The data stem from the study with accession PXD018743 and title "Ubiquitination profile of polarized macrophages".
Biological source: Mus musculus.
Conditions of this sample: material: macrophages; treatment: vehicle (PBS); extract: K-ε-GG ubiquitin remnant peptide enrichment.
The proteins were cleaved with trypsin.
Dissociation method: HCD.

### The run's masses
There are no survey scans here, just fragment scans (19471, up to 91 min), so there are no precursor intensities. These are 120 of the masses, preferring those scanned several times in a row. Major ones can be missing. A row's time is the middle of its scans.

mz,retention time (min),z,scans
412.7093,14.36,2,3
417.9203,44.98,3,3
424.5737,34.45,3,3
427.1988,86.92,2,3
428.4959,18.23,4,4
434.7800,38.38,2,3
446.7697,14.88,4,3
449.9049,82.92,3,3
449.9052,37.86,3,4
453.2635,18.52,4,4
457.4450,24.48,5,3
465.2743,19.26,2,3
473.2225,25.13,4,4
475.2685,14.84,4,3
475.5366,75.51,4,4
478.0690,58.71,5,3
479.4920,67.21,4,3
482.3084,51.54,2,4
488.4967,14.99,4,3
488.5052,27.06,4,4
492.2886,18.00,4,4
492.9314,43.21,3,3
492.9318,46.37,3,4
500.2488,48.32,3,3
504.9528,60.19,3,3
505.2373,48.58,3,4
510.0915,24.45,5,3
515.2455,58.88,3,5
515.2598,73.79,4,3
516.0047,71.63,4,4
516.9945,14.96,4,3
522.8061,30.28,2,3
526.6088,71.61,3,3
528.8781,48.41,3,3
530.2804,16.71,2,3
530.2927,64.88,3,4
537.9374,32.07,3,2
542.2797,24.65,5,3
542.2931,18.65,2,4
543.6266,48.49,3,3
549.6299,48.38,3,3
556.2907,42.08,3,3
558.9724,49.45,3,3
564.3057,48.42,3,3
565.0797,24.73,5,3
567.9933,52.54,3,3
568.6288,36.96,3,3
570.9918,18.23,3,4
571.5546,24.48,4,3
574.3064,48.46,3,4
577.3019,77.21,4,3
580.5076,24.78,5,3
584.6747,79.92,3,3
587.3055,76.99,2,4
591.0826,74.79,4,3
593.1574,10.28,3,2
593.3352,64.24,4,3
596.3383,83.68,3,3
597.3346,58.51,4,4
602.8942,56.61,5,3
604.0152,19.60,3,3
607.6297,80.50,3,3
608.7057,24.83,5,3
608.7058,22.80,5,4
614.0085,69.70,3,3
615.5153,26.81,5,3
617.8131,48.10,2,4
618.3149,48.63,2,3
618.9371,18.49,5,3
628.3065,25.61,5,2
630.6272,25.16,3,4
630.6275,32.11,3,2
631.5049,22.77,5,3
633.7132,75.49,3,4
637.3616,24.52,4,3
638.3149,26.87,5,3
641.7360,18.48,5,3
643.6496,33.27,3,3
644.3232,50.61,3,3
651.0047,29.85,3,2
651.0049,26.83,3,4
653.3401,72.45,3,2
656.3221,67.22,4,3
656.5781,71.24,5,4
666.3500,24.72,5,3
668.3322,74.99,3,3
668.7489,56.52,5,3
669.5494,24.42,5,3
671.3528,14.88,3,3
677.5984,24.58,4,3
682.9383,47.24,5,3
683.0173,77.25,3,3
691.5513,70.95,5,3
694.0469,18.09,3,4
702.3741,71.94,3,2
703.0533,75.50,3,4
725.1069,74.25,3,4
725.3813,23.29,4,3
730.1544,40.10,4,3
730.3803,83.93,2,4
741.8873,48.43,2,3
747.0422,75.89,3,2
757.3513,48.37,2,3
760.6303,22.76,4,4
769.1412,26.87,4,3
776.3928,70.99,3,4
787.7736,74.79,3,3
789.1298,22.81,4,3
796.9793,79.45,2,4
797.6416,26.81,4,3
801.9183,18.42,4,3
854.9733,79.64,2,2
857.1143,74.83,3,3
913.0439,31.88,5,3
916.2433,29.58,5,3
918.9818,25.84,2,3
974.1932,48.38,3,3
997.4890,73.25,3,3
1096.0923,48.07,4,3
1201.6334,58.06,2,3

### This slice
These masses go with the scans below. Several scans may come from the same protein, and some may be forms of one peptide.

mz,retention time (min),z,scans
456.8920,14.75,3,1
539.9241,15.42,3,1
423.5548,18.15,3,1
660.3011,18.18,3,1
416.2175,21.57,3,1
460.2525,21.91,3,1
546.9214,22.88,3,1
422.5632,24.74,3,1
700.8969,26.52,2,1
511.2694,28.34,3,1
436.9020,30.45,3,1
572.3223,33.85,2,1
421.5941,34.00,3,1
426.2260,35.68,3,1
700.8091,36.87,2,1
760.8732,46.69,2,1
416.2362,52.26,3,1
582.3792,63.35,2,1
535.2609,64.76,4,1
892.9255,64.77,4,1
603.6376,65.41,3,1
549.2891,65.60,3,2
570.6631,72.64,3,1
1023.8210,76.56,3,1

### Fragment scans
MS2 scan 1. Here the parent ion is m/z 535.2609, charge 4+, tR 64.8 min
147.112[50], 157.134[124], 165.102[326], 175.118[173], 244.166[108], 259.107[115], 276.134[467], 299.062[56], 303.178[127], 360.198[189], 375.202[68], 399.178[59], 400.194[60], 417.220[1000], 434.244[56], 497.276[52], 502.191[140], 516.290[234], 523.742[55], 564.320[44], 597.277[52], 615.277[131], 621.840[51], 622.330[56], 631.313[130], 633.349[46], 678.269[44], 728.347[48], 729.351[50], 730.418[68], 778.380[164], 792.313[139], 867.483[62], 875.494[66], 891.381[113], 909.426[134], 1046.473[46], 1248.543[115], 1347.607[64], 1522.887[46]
Call: FQVDK[+114.0429]VNFHMFDVGGQR 99%
From: Guanine nucleotide-binding protein G(s) subunit alpha isoforms short (Gnas, P63094) (or a close relative)
Labelled peaks: 417.220 [y4], 276.134 [b2], 516.290 [y5], 360.198 [y3], 175.118 [y1], 778.380 [y7], 909.426 [y8], 631.313 [y6], 303.178 [y2], 259.107 [b2-NH3], 375.202 [b3], 400.194 [y4-NH3], 399.178 [internal-NFH], 523.742 [y9++], 597.277 [y10++], 1046.473 [y9]

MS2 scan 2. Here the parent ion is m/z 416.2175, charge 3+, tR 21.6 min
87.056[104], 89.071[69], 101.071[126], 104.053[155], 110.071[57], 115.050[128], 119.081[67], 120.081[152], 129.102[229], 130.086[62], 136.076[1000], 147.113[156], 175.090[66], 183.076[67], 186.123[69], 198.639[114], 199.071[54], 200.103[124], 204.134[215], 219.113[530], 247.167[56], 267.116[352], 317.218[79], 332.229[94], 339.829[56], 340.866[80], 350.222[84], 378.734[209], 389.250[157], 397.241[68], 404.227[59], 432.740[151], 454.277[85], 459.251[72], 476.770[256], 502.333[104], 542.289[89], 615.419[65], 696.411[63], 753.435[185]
Call: YMAQGK[+114.0429]HIGK 99%
From: Fatty acid synthase (Fasn, P19096)
Labelled peaks: 136.076 [immonium Y], 267.116 [a2], 476.770 [y8++], 129.102 [y1-H2O], 204.134 [y2], 753.435 [y6], 147.113 [y1], 104.053 [immonium M], 432.740 [y7-NH3++], 101.071 [immonium Q], 200.103 [internal-AQ], 542.289 [y9++], 454.277 [y4], 317.218 [y3], 186.123 [y2-H2O], 696.411 [y5], 130.086 [y1-NH3], 110.071 [immonium H]

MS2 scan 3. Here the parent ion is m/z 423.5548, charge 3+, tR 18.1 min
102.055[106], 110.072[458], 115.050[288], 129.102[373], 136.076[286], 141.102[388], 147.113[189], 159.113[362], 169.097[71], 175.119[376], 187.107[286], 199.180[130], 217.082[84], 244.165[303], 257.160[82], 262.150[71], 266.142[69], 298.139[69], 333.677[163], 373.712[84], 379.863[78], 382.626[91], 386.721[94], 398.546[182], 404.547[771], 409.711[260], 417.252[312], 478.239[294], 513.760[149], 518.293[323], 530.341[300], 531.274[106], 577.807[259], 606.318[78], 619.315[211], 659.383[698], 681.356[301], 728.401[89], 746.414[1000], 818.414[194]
Call: K[+114.0429]AHHYTIER 99%
From: Tyrosine-protein kinase SYK (Syk, P48025)
Labelled peaks: 110.072 [immonium H], 175.119 [y1], 518.293 [y4], 681.356 [y5], 478.239 [y7++], 136.076 [immonium Y], 409.711 [y6++], 818.414 [y6], 513.760 [y8++], 102.055 [immonium E]

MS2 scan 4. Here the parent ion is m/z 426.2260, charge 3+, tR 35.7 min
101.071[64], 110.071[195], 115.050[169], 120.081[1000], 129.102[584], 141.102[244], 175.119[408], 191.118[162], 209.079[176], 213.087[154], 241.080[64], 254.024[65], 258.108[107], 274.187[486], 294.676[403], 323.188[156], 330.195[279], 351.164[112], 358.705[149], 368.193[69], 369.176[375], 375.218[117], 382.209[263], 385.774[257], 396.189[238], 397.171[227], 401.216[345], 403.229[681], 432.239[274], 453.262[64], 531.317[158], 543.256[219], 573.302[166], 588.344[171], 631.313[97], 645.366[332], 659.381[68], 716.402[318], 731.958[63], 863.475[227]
Call: QEGVFAK[+114.0429]EVR 99%
From: Fatty acid synthase (Fasn, P19096)
Labelled peaks: 120.081 [immonium F], 403.229 [y3], 274.187 [y2], 175.119 [y1], 645.366 [y4], 716.402 [y5], 432.239 [y6++], 396.189 [b4-H2O], 863.475 [y6], 397.171 [b4-NH3], 543.256 [b5-H2O], 323.188 [y4++], 358.705 [y5++], 258.108 [b2], 101.071 [a1], 241.080 [b2-NH3]

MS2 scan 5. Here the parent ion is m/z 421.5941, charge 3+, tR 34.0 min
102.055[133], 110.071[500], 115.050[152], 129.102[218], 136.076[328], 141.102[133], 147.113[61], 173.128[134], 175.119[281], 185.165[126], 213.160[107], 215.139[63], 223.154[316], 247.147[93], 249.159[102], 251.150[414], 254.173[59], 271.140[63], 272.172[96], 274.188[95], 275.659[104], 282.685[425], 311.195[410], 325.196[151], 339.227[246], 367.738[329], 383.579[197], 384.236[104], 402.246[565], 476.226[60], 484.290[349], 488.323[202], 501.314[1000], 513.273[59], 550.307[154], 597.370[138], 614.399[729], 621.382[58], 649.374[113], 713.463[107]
Call: HIGK[+114.0429]VLVQVR 99%
From: Fatty acid synthase (Fasn, P19096)
Labelled peaks: 501.314 [y4], 614.399 [y5], 402.246 [y3], 110.071 [immonium H], 251.150 [b2], 484.290 [y4-NH3], 223.154 [a2], 175.119 [y1], 550.307 [b4], 325.196 [b5++], 597.370 [y5-NH3], 185.165 [internal-VL-CO], 649.374 [b5], 713.463 [y6], 213.160 [internal-VL], 275.659 [b4++], 384.236 [y3-H2O], 274.188 [y2], 621.382 [a5]

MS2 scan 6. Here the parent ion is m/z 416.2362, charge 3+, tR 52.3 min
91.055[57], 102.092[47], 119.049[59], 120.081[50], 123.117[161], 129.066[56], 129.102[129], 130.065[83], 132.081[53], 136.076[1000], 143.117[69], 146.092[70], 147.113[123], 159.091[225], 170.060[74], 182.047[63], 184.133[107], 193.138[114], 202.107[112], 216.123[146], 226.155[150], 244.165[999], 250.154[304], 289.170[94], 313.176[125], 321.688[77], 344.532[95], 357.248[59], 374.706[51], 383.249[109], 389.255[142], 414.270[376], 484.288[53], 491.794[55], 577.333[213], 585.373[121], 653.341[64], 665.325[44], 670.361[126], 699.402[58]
Call: WK[+114.0429]AGLYGLPK 99%
From: Fatty acid synthase (Fasn, P19096)
Labelled peaks: 136.076 [immonium Y], 244.165 [y2], 414.270 [y4], 159.091 [immonium W], 577.333 [y5], 226.155 [y2-H2O], 129.102 [y1-H2O], 670.361 [b5], 147.113 [y1], 289.170 [y5++], 653.341 [b5-NH3], 357.248 [y3], 129.066 [internal-AG], 484.288 [internal-K[+114.0429]AGL]

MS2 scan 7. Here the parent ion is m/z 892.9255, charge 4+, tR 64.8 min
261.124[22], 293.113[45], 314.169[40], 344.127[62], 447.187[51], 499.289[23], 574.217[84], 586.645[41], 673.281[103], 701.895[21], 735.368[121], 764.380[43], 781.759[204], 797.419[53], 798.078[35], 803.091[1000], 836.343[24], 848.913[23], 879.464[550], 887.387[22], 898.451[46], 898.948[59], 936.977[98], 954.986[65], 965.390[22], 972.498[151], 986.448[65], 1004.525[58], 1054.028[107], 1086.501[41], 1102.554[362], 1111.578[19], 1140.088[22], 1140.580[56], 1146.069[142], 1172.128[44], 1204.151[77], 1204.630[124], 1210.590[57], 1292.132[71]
Call: EALPMDTEVYESPYADPEEIRPK[+114.0429]EVYLDR 90%
From: Tyrosine-protein kinase SYK (Syk, P48025)
Labelled peaks: 879.464 [y13++], 1102.554 [y17++], 972.498 [y15++], 1146.069 [y18++], 735.368 [y17+++], 1054.028 [y16++], 673.281 [internal-PYADPE], 936.977 [y14++], 574.217 [internal-PMDTE], 1292.132 [y20++], 986.448 [b9], 344.127 [internal-PMD], 1210.590 [y19++], 447.187 [internal-PYAD], 293.113 [internal-YE], 764.380 [y18+++], 586.645 [y13+++], 314.169 [b3], 887.387 [b8], 261.124 [internal-PY], 701.895 [y10++]

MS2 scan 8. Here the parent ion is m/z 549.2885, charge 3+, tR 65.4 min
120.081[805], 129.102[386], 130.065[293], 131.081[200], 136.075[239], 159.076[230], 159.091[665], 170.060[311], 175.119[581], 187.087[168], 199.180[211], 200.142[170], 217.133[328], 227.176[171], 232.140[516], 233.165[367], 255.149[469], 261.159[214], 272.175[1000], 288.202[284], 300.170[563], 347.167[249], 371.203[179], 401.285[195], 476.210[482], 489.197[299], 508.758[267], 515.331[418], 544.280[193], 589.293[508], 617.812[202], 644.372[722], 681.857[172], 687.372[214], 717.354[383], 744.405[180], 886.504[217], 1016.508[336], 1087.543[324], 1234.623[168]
Call: TGPFEDLK[+114.0429]ENLIR 99%
From: Tyrosine-protein kinase SYK (Syk, P48025)
Labelled peaks: 120.081 [immonium F], 644.372 [y5], 175.119 [y1], 515.331 [y4], 489.197 [internal-PFED], 288.202 [y2], 159.076 [b2], 886.504 [y6], 131.081 [a2], 401.285 [y3], 744.405 [y11++]

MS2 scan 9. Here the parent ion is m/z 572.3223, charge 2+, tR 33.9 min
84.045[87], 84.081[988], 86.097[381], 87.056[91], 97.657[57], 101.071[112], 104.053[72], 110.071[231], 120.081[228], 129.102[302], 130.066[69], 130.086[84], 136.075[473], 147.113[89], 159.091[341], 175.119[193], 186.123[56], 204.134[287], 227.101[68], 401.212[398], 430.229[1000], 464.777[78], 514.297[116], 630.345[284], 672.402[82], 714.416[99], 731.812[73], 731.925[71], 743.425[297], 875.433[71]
Call: TGK[+114.0429]LSIPEGK 99%
From: Tyrosine-protein kinase SYK (Syk, P48025)
Labelled peaks: 430.229 [y4], 84.081 [immonium K-NH3], 401.212 [b3], 86.097 [immonium L/I], 129.102 [y1-H2O], 743.425 [y7], 204.134 [y2], 630.345 [y6], 514.297 [b4], 714.416 [b6], 147.113 [y1], 84.045 [immonium E-H2O], 130.086 [y1-NH3], 227.101 [internal-PE], 186.123 [y2-H2O]

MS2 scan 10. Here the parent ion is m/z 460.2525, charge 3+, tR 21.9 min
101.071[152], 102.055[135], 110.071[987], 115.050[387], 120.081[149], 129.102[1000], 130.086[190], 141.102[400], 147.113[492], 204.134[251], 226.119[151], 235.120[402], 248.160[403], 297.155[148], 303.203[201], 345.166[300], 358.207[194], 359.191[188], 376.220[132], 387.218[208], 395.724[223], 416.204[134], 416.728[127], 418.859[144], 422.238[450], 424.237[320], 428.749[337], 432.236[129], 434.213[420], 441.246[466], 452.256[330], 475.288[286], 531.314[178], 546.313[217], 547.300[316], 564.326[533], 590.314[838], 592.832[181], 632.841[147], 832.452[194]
Call: HPQALK[+114.0429]DVQTK 99%
From: Fatty acid synthase (Fasn, P19096)
Labelled peaks: 129.102 [y1-H2O], 110.071 [immonium H], 590.314 [y5], 147.113 [y1], 434.213 [b4], 248.160 [y2], 235.120 [b2], 547.300 [b5], 345.166 [b3-H2O], 475.288 [y4], 832.452 [y6], 358.207 [y3-H2O], 130.086 [y1-NH3], 359.191 [y3-NH3], 101.071 [immonium Q], 226.119 [internal-PQ], 297.155 [internal-PQA], 416.204 [b4-H2O], 376.220 [y3], 416.728 [y6++]

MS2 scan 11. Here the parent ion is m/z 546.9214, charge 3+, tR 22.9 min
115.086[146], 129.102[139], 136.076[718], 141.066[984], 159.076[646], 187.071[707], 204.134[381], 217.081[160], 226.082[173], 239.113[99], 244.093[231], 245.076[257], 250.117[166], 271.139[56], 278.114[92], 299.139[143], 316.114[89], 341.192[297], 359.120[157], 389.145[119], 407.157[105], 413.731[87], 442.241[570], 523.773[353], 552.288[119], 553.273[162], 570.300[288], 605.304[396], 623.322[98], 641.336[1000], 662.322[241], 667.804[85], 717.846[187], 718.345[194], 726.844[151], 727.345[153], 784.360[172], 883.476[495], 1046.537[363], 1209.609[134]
Call: ADENYYK[+114.0429]AQTHGK 99%
From: Tyrosine-protein kinase SYK (Syk, P48025)
Labelled peaks: 641.336 [y6], 136.076 [immonium Y], 187.071 [b2], 159.076 [a2], 442.241 [y4], 883.476 [y7], 605.304 [y9++], 204.134 [y2], 1046.537 [y8], 523.773 [y8++], 341.192 [y3], 570.300 [y5], 245.076 [internal-DE], 662.322 [y10++], 244.093 [internal-EN], 718.345 [y11-H2O++ iso1], 717.846 [y11-H2O++], 226.082 [internal-EN-H2O], 784.360 [y12++], 250.117 [internal-NY-CO], 553.273 [y5-NH3], 217.081 [internal-DE-CO], 359.120 [internal-DEN], 727.345 [y11++ iso1], 726.844 [y11++], 129.102 [y1-H2O], 1209.609 [y9], 552.288 [y5-H2O], 389.145 [internal-ENY-H2O], 407.157 [internal-ENY], 239.113 [internal-TH], 623.322 [y6-H2O], 278.114 [internal-NY], 316.114 [b3]

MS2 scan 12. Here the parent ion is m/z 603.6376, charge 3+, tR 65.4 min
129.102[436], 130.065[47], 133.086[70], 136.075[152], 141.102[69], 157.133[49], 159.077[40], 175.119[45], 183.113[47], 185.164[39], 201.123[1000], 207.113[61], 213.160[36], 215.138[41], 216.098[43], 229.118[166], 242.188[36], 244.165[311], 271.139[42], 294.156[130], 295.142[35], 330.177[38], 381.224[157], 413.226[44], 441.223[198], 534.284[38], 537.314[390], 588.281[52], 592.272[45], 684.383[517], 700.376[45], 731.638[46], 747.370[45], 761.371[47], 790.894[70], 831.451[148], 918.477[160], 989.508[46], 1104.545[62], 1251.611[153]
Call: DLSK[+114.0429]FDASFFGVHPK 99%
From: Fatty acid synthase (Fasn, P19096)
Labelled peaks: 201.123 [a2], 684.383 [y6], 129.102 [y1-H2O], 537.314 [y5], 244.165 [y2], 441.223 [internal-FGVH], 229.118 [b2], 918.477 [y8], 381.224 [y3], 1251.611 [y11], 831.451 [y7], 294.156 [internal-GVH], 790.894 [y13++], 1104.545 [y10], 989.508 [y9], 747.370 [y12++], 592.272 [internal-SK[+114.0429]FD], 159.077 [internal-AS], 330.177 [internal-SK[+114.0429]], 295.142 [internal-FF]

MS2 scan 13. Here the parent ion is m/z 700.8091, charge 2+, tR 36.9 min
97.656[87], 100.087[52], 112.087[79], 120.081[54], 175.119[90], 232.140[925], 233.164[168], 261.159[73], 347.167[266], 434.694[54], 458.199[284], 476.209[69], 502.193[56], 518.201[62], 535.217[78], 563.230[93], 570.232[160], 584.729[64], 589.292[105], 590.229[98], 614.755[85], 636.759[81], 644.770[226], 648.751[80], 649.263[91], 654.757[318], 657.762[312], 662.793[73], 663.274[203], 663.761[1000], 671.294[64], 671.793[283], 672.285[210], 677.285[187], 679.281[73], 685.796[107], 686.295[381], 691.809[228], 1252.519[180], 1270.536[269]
Call: unidentified

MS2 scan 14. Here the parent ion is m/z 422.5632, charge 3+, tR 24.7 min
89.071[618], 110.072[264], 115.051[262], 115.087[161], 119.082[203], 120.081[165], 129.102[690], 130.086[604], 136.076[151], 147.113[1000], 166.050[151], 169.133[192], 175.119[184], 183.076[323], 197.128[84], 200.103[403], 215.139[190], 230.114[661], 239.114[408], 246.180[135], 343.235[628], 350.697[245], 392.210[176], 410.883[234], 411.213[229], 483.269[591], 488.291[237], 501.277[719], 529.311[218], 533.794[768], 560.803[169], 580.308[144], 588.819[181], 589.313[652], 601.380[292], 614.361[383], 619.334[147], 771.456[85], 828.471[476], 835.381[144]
Call: AQTHGK[+114.0429]WPVK 99%
From: Tyrosine-protein kinase SYK (Syk, P48025)
Labelled peaks: 147.113 [y1], 533.794 [y8++], 129.102 [y1-H2O], 230.114 [internal-QT], 589.313 [y9-NH3++], 343.235 [y3], 130.086 [y1-NH3], 483.269 [y7++], 828.471 [y6], 239.114 [b5-H2O++], 200.103 [b2], 183.076 [b2-NH3], 110.072 [immonium H], 529.311 [y4], 169.133 [internal-PV-CO], 588.819 [y9-H2O++], 246.180 [y2], 771.456 [y5], 197.128 [internal-PV]

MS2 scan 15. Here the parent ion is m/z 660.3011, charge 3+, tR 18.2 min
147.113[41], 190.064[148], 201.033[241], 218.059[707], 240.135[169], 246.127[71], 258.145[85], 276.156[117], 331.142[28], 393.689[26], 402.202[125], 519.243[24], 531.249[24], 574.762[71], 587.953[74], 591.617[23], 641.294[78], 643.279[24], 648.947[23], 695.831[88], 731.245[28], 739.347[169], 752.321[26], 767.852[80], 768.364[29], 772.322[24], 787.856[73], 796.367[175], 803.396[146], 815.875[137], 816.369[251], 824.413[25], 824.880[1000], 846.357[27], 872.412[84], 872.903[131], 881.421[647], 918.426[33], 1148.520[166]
Call: GC[+57.0215]LGNSK[+114.0429]TEDQRNEEK 99%
From: Guanine nucleotide-binding protein G(s) subunit alpha isoforms short (Gnas, P63094)
Labelled peaks: 824.880 [y13++], 218.059 [b2], 881.421 [y14++], 816.369 [y13-NH3++], 796.367 [y12++], 739.347 [y11++], 1148.520 [y9], 190.064 [a2], 803.396 [y6], 815.875 [y13-H2O++], 872.903 [y14-NH3++], 402.202 [y6++], 276.156 [y2], 695.831 [y10++], 258.145 [y2-H2O], 872.412 [y14-H2O++], 641.294 [y15+++], 587.953 [y14+++], 787.856 [b13++], 574.762 [y9++], 147.113 [y1], 918.426 [y7], 331.142 [b3], 393.689 [y6-NH3++], 519.243 [y4]

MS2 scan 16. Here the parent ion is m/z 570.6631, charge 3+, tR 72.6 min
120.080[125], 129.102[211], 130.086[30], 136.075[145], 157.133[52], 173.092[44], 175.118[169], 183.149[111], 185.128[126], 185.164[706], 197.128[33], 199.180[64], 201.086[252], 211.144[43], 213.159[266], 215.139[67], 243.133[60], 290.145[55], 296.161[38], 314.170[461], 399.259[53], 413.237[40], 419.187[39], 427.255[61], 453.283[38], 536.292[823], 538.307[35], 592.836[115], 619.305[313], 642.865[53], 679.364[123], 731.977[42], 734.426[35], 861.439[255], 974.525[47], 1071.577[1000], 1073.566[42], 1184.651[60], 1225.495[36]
Call: VLEALLPLK[+114.0429]SLEDR 99%
From: Fatty acid synthase (Fasn, P19096)
Labelled peaks: 1071.577 [y8], 536.292 [y8++], 185.164 [a2], 314.170 [internal-LEA], 619.305 [y5], 213.159 [b2], 861.439 [y6], 201.086 [internal-EA], 175.118 [y1], 185.128 [internal-AL], 592.836 [y9++], 183.149 [internal-LP-CO], 215.139 [internal-LE-CO], 427.255 [internal-LEAL], 243.133 [internal-LE], 1184.651 [y9], 290.145 [y2], 157.133 [internal-AL-CO], 974.525 [y7], 173.092 [internal-EA-CO], 211.144 [internal-LP], 413.237 [b4], 419.187 [y3], 453.283 [internal-PLK[+114.0429]], 296.161 [internal-LEA-H2O]

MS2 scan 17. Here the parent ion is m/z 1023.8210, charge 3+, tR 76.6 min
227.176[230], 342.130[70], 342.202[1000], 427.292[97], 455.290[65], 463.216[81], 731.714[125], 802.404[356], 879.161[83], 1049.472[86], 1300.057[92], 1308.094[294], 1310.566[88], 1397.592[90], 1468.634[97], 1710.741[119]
Call: LIDLPEDYSSLINQASNFSC[+57.0215]PK[+114.0429]SGGDK 90%
From: E3 ubiquitin-protein ligase UBR2 (Ubr2, Q6WKZ8)
Labelled peaks: 342.202 [b3], 802.404 [y7], 1308.094 [y23++], 227.176 [b2], 1710.741 [y15], 427.292 [a4], 1468.634 [y13], 1397.592 [y12], 1310.566 [y11], 1049.472 [y9], 463.216 [y5], 342.130 [internal-PED], 455.290 [b4]

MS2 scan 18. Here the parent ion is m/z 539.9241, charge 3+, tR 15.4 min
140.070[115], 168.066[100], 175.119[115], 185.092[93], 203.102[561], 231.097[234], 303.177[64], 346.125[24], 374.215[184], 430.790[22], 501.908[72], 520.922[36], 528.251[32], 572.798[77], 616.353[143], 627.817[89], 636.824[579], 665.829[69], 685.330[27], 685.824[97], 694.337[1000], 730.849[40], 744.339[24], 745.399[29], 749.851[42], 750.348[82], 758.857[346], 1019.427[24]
Call: TEDQRNEEK[+114.0429]AQR 99%
From: Guanine nucleotide-binding protein G(s) subunit alpha isoforms short (Gnas, P63094)
Labelled peaks: 694.337 [y10++], 636.824 [y9++], 203.102 [a2], 758.857 [y11++], 231.097 [b2], 374.215 [y3], 616.353 [y4], 175.119 [y1], 685.824 [y10-NH3++], 627.817 [y9-H2O++], 750.348 [y11-NH3++], 572.798 [y8++], 303.177 [y2], 749.851 [y11-H2O++], 528.251 [internal-QRNE], 745.399 [y5], 685.330 [y10-H2O++], 346.125 [b3]

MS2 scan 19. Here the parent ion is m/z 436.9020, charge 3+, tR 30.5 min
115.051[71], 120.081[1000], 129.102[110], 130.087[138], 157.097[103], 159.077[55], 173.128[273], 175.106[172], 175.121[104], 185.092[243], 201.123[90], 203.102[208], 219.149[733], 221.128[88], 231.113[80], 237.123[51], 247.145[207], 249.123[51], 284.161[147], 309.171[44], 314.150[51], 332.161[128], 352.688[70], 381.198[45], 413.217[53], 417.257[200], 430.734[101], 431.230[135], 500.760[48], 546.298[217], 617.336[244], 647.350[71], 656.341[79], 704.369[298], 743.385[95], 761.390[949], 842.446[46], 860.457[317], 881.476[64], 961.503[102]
Call: VFTTVGSAEK[+114.0429]R 99%
From: Fatty acid synthase (Fasn, P19096)
Labelled peaks: 120.081 [immonium F], 761.390 [y6], 219.149 [a2], 860.457 [y7], 704.369 [y5], 173.128 [internal-TV-CO], 617.336 [y4], 185.092 [internal-TT-H2O], 546.298 [y3], 203.102 [internal-TT], 247.145 [b2], 417.257 [y2], 175.106 [internal-TT-CO], 431.230 [precursor-NH3+++], 129.102 [internal-VG-CO], 175.121 [y1], 157.097 [internal-VG], 961.503 [y8], 430.734 [y7++], 743.385 [y6-H2O], 201.123 [internal-TV], 221.128 [internal-FT-CO], 231.113 [internal-FT-H2O], 352.688 [y5++], 159.077 [internal-SA], 249.123 [internal-FT], 842.446 [y7-H2O], 381.198 [y6++], 309.171 [y4++]

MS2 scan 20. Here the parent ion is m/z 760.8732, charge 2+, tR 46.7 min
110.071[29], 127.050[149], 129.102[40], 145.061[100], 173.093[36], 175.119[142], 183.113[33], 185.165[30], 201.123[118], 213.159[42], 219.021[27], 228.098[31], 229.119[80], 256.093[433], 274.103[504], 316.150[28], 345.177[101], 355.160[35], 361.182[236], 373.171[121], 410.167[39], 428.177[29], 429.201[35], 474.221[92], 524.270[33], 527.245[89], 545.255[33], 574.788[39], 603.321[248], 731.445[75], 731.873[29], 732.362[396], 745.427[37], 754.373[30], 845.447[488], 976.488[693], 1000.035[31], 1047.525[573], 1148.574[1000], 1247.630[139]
Call: GSEVTAMLEK[+114.0429]GER 99%
From: Tyrosine-protein kinase SYK (Syk, P48025)
Labelled peaks: 1148.574 [y9], 976.488 [y7], 1047.525 [y8], 274.103 [b3], 845.447 [y6], 256.093 [b3-H2O], 732.362 [y5], 603.321 [y4], 361.182 [y3], 127.050 [b2-H2O], 175.119 [y1], 1247.630 [y10], 373.171 [b4], 201.123 [internal-VT], 345.177 [a4], 145.061 [b2], 474.221 [b5], 527.245 [b6-H2O], 229.119 [internal-EV], 574.788 [y9++], 173.093 [internal-TA], 355.160 [b4-H2O], 545.255 [b6], 183.113 [internal-VT-H2O], 524.270 [y8++], 316.150 [internal-SEV]

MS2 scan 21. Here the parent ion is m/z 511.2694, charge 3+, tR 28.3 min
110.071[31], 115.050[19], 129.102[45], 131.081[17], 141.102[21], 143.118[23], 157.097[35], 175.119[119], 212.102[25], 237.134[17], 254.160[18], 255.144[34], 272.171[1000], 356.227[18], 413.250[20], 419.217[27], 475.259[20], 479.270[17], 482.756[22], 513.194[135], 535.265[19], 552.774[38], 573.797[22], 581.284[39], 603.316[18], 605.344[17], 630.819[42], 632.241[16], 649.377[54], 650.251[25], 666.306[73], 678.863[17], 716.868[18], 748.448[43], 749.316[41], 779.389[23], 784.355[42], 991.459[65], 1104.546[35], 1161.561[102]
Call: VGLK[+114.0429]VHPNEGDPR 90%
From: E3 ubiquitin-protein ligase UBR2 (Ubr2, Q6WKZ8)
Labelled peaks: 272.171 [y2], 513.194 [internal-PNEGD], 175.119 [y1], 129.102 [a2], 748.448 [b6], 784.355 [y7], 630.819 [b11++], 157.097 [b2], 255.144 [y2-NH3], 110.071 [immonium H], 212.102 [internal-PN], 413.250 [internal-GLK[+114.0429]], 254.160 [y2-H2O], 356.227 [internal-LK[+114.0429]], 716.868 [y12++], 237.134 [internal-VH], 479.270 [internal-K[+114.0429]VH]

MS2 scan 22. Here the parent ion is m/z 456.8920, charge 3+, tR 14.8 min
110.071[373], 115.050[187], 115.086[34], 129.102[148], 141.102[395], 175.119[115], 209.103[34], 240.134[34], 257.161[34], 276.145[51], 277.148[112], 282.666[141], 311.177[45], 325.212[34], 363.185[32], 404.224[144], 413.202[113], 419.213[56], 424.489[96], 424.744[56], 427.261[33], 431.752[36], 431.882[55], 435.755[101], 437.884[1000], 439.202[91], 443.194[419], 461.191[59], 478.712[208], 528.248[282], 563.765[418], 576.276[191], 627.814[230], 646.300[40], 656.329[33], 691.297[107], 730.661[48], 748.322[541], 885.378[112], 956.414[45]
Call: K[+114.0429]AVAHGDGDTQR 99%
From: Fatty acid synthase (Fasn, P19096)
Labelled peaks: 748.322 [y7], 443.194 [y8++], 563.765 [y11++], 110.071 [immonium H], 528.248 [y10++], 478.712 [y9++], 576.276 [y5], 404.224 [y3], 175.119 [y1], 885.378 [y8], 691.297 [y6], 311.177 [b5++], 956.414 [y9], 209.103 [internal-AH]

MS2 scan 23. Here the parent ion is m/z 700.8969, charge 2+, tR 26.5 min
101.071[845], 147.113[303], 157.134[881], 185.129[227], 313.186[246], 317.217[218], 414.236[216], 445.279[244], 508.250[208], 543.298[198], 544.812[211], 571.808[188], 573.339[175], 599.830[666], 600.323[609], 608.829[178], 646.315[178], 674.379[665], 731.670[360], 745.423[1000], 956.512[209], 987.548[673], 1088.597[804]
Call: ALQTK[+114.0429]ATQQGLK 99%
From: Fatty acid synthase (Fasn, P19096)
Labelled peaks: 745.423 [y7], 157.134 [a2], 101.071 [immonium Q], 1088.597 [y9], 987.548 [y8], 599.830 [y10-H2O++], 674.379 [y6], 600.323 [y10-NH3++], 147.113 [y1], 313.186 [b3], 445.279 [y4], 185.129 [b2], 317.217 [y3], 414.236 [b4], 544.812 [y9++], 956.512 [b8], 608.829 [y10++], 573.339 [y5]

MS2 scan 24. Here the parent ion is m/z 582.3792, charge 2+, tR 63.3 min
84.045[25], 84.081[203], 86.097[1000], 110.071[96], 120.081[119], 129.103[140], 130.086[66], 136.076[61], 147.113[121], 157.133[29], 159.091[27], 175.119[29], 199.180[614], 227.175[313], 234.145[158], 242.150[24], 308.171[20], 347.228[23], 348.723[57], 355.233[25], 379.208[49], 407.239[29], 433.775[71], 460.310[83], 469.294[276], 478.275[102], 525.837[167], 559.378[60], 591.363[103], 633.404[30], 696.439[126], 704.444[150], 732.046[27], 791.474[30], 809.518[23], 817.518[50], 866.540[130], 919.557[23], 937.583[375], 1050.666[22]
Call: LLAGLHVLLSK 99%
From: E3 ubiquitin-protein ligase UBR2 (Ubr2, Q6WKZ8)
Labelled peaks: 86.097 [immonium L/I], 199.180 [a2], 937.583 [y9], 227.175 [b2], 469.294 [y9++], 84.081 [immonium K-NH3], 525.837 [y10++], 234.145 [y2], 704.444 [b7], 129.103 [y1-H2O], 866.540 [y8], 696.439 [y6], 147.113 [y1], 110.071 [immonium H], 460.310 [y4], 433.775 [y8++], 130.086 [y1-NH3], 559.378 [y5], 348.723 [y6++], 379.208 [internal-AGLH], 407.239 [internal-GLHV], 355.233 [b4], 242.150 [internal-LAG], 347.228 [y3], 809.518 [y7], 1050.666 [y10], 308.171 [internal-GLH]

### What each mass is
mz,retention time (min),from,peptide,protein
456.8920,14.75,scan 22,K[+114.0429]AVAHGDGDTQR,Fasn
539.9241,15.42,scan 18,TEDQRNEEK[+114.0429]AQR,Gnas
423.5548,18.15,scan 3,K[+114.0429]AHHYTIER,Syk
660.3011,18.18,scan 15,GC[+57.0215]LGNSK[+114.0429]TEDQRNEEK,Gnas
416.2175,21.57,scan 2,YMAQGK[+114.0429]HIGK,Fasn
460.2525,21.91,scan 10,HPQALK[+114.0429]DVQTK,Fasn
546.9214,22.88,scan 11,ADENYYK[+114.0429]AQTHGK,Syk
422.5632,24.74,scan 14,AQTHGK[+114.0429]WPVK,Syk
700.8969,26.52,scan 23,ALQTK[+114.0429]ATQQGLK,Fasn
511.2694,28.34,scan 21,VGLK[+114.0429]VHPNEGDPR,Ubr2
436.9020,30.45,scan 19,VFTTVGSAEK[+114.0429]R,Fasn
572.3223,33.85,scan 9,TGK[+114.0429]LSIPEGK,Syk
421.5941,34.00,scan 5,HIGK[+114.0429]VLVQVR,Fasn
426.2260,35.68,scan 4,QEGVFAK[+114.0429]EVR,Fasn
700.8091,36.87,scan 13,not assigned,-
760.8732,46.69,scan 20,GSEVTAMLEK[+114.0429]GER,Syk
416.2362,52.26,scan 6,WK[+114.0429]AGLYGLPK,Fasn
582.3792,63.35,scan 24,LLAGLHVLLSK,Ubr2
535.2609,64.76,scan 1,FQVDK[+114.0429]VNFHMFDVGGQR,Gnas (or a close relative)
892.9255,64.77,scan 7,EALPMDTEVYESPYADPEEIRPK[+114.0429]EVYLDR,Syk
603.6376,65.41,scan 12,DLSK[+114.0429]FDASFFGVHPK,Fasn
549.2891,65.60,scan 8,TGPFEDLK[+114.0429]ENLIR,Syk
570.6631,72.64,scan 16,VLEALLPLK[+114.0429]SLEDR,Fasn
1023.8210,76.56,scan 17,LIDLPEDYSSLINQASNFSC[+57.0215]PK[+114.0429]SGGDK,Ubr2

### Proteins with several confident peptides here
- Scans 1, 15 and 18: 3 peptides of Guanine nucleotide-binding protein G(s) subunit alpha isoforms short (Gnas, P63094). These scans cover residues 2-20 and 212-228 of its 394 residues. 1 of the peptides could also come from a close relative.
- Scans 2, 4, 5, 6, 10, 12, 16, 19, 22 and 23: 10 peptides of Fatty acid synthase (Fasn, P19096). These scans cover residues 40-49, 56-70, 667-676, 1148-1159, 1271-1281, 1688-1698, 1835-1850, 2108-2119 and 2376-2389 of its 2504 residues.
- Scans 3, 7, 8, 9, 11, 14 and 20: 7 peptides of Tyrosine-protein kinase SYK (Syk, P48025). These scans cover residues 59-67, 116-128, 222-231, 333-361, 515-531 and 572-584 of its 629 residues.
- Scans 17, 21 and 24: 3 peptides of E3 ubiquitin-protein ligase UBR2 (Ubr2, Q6WKZ8). These scans cover residues 617-627, 1315-1327 and 1600-1626 of its 1755 residues.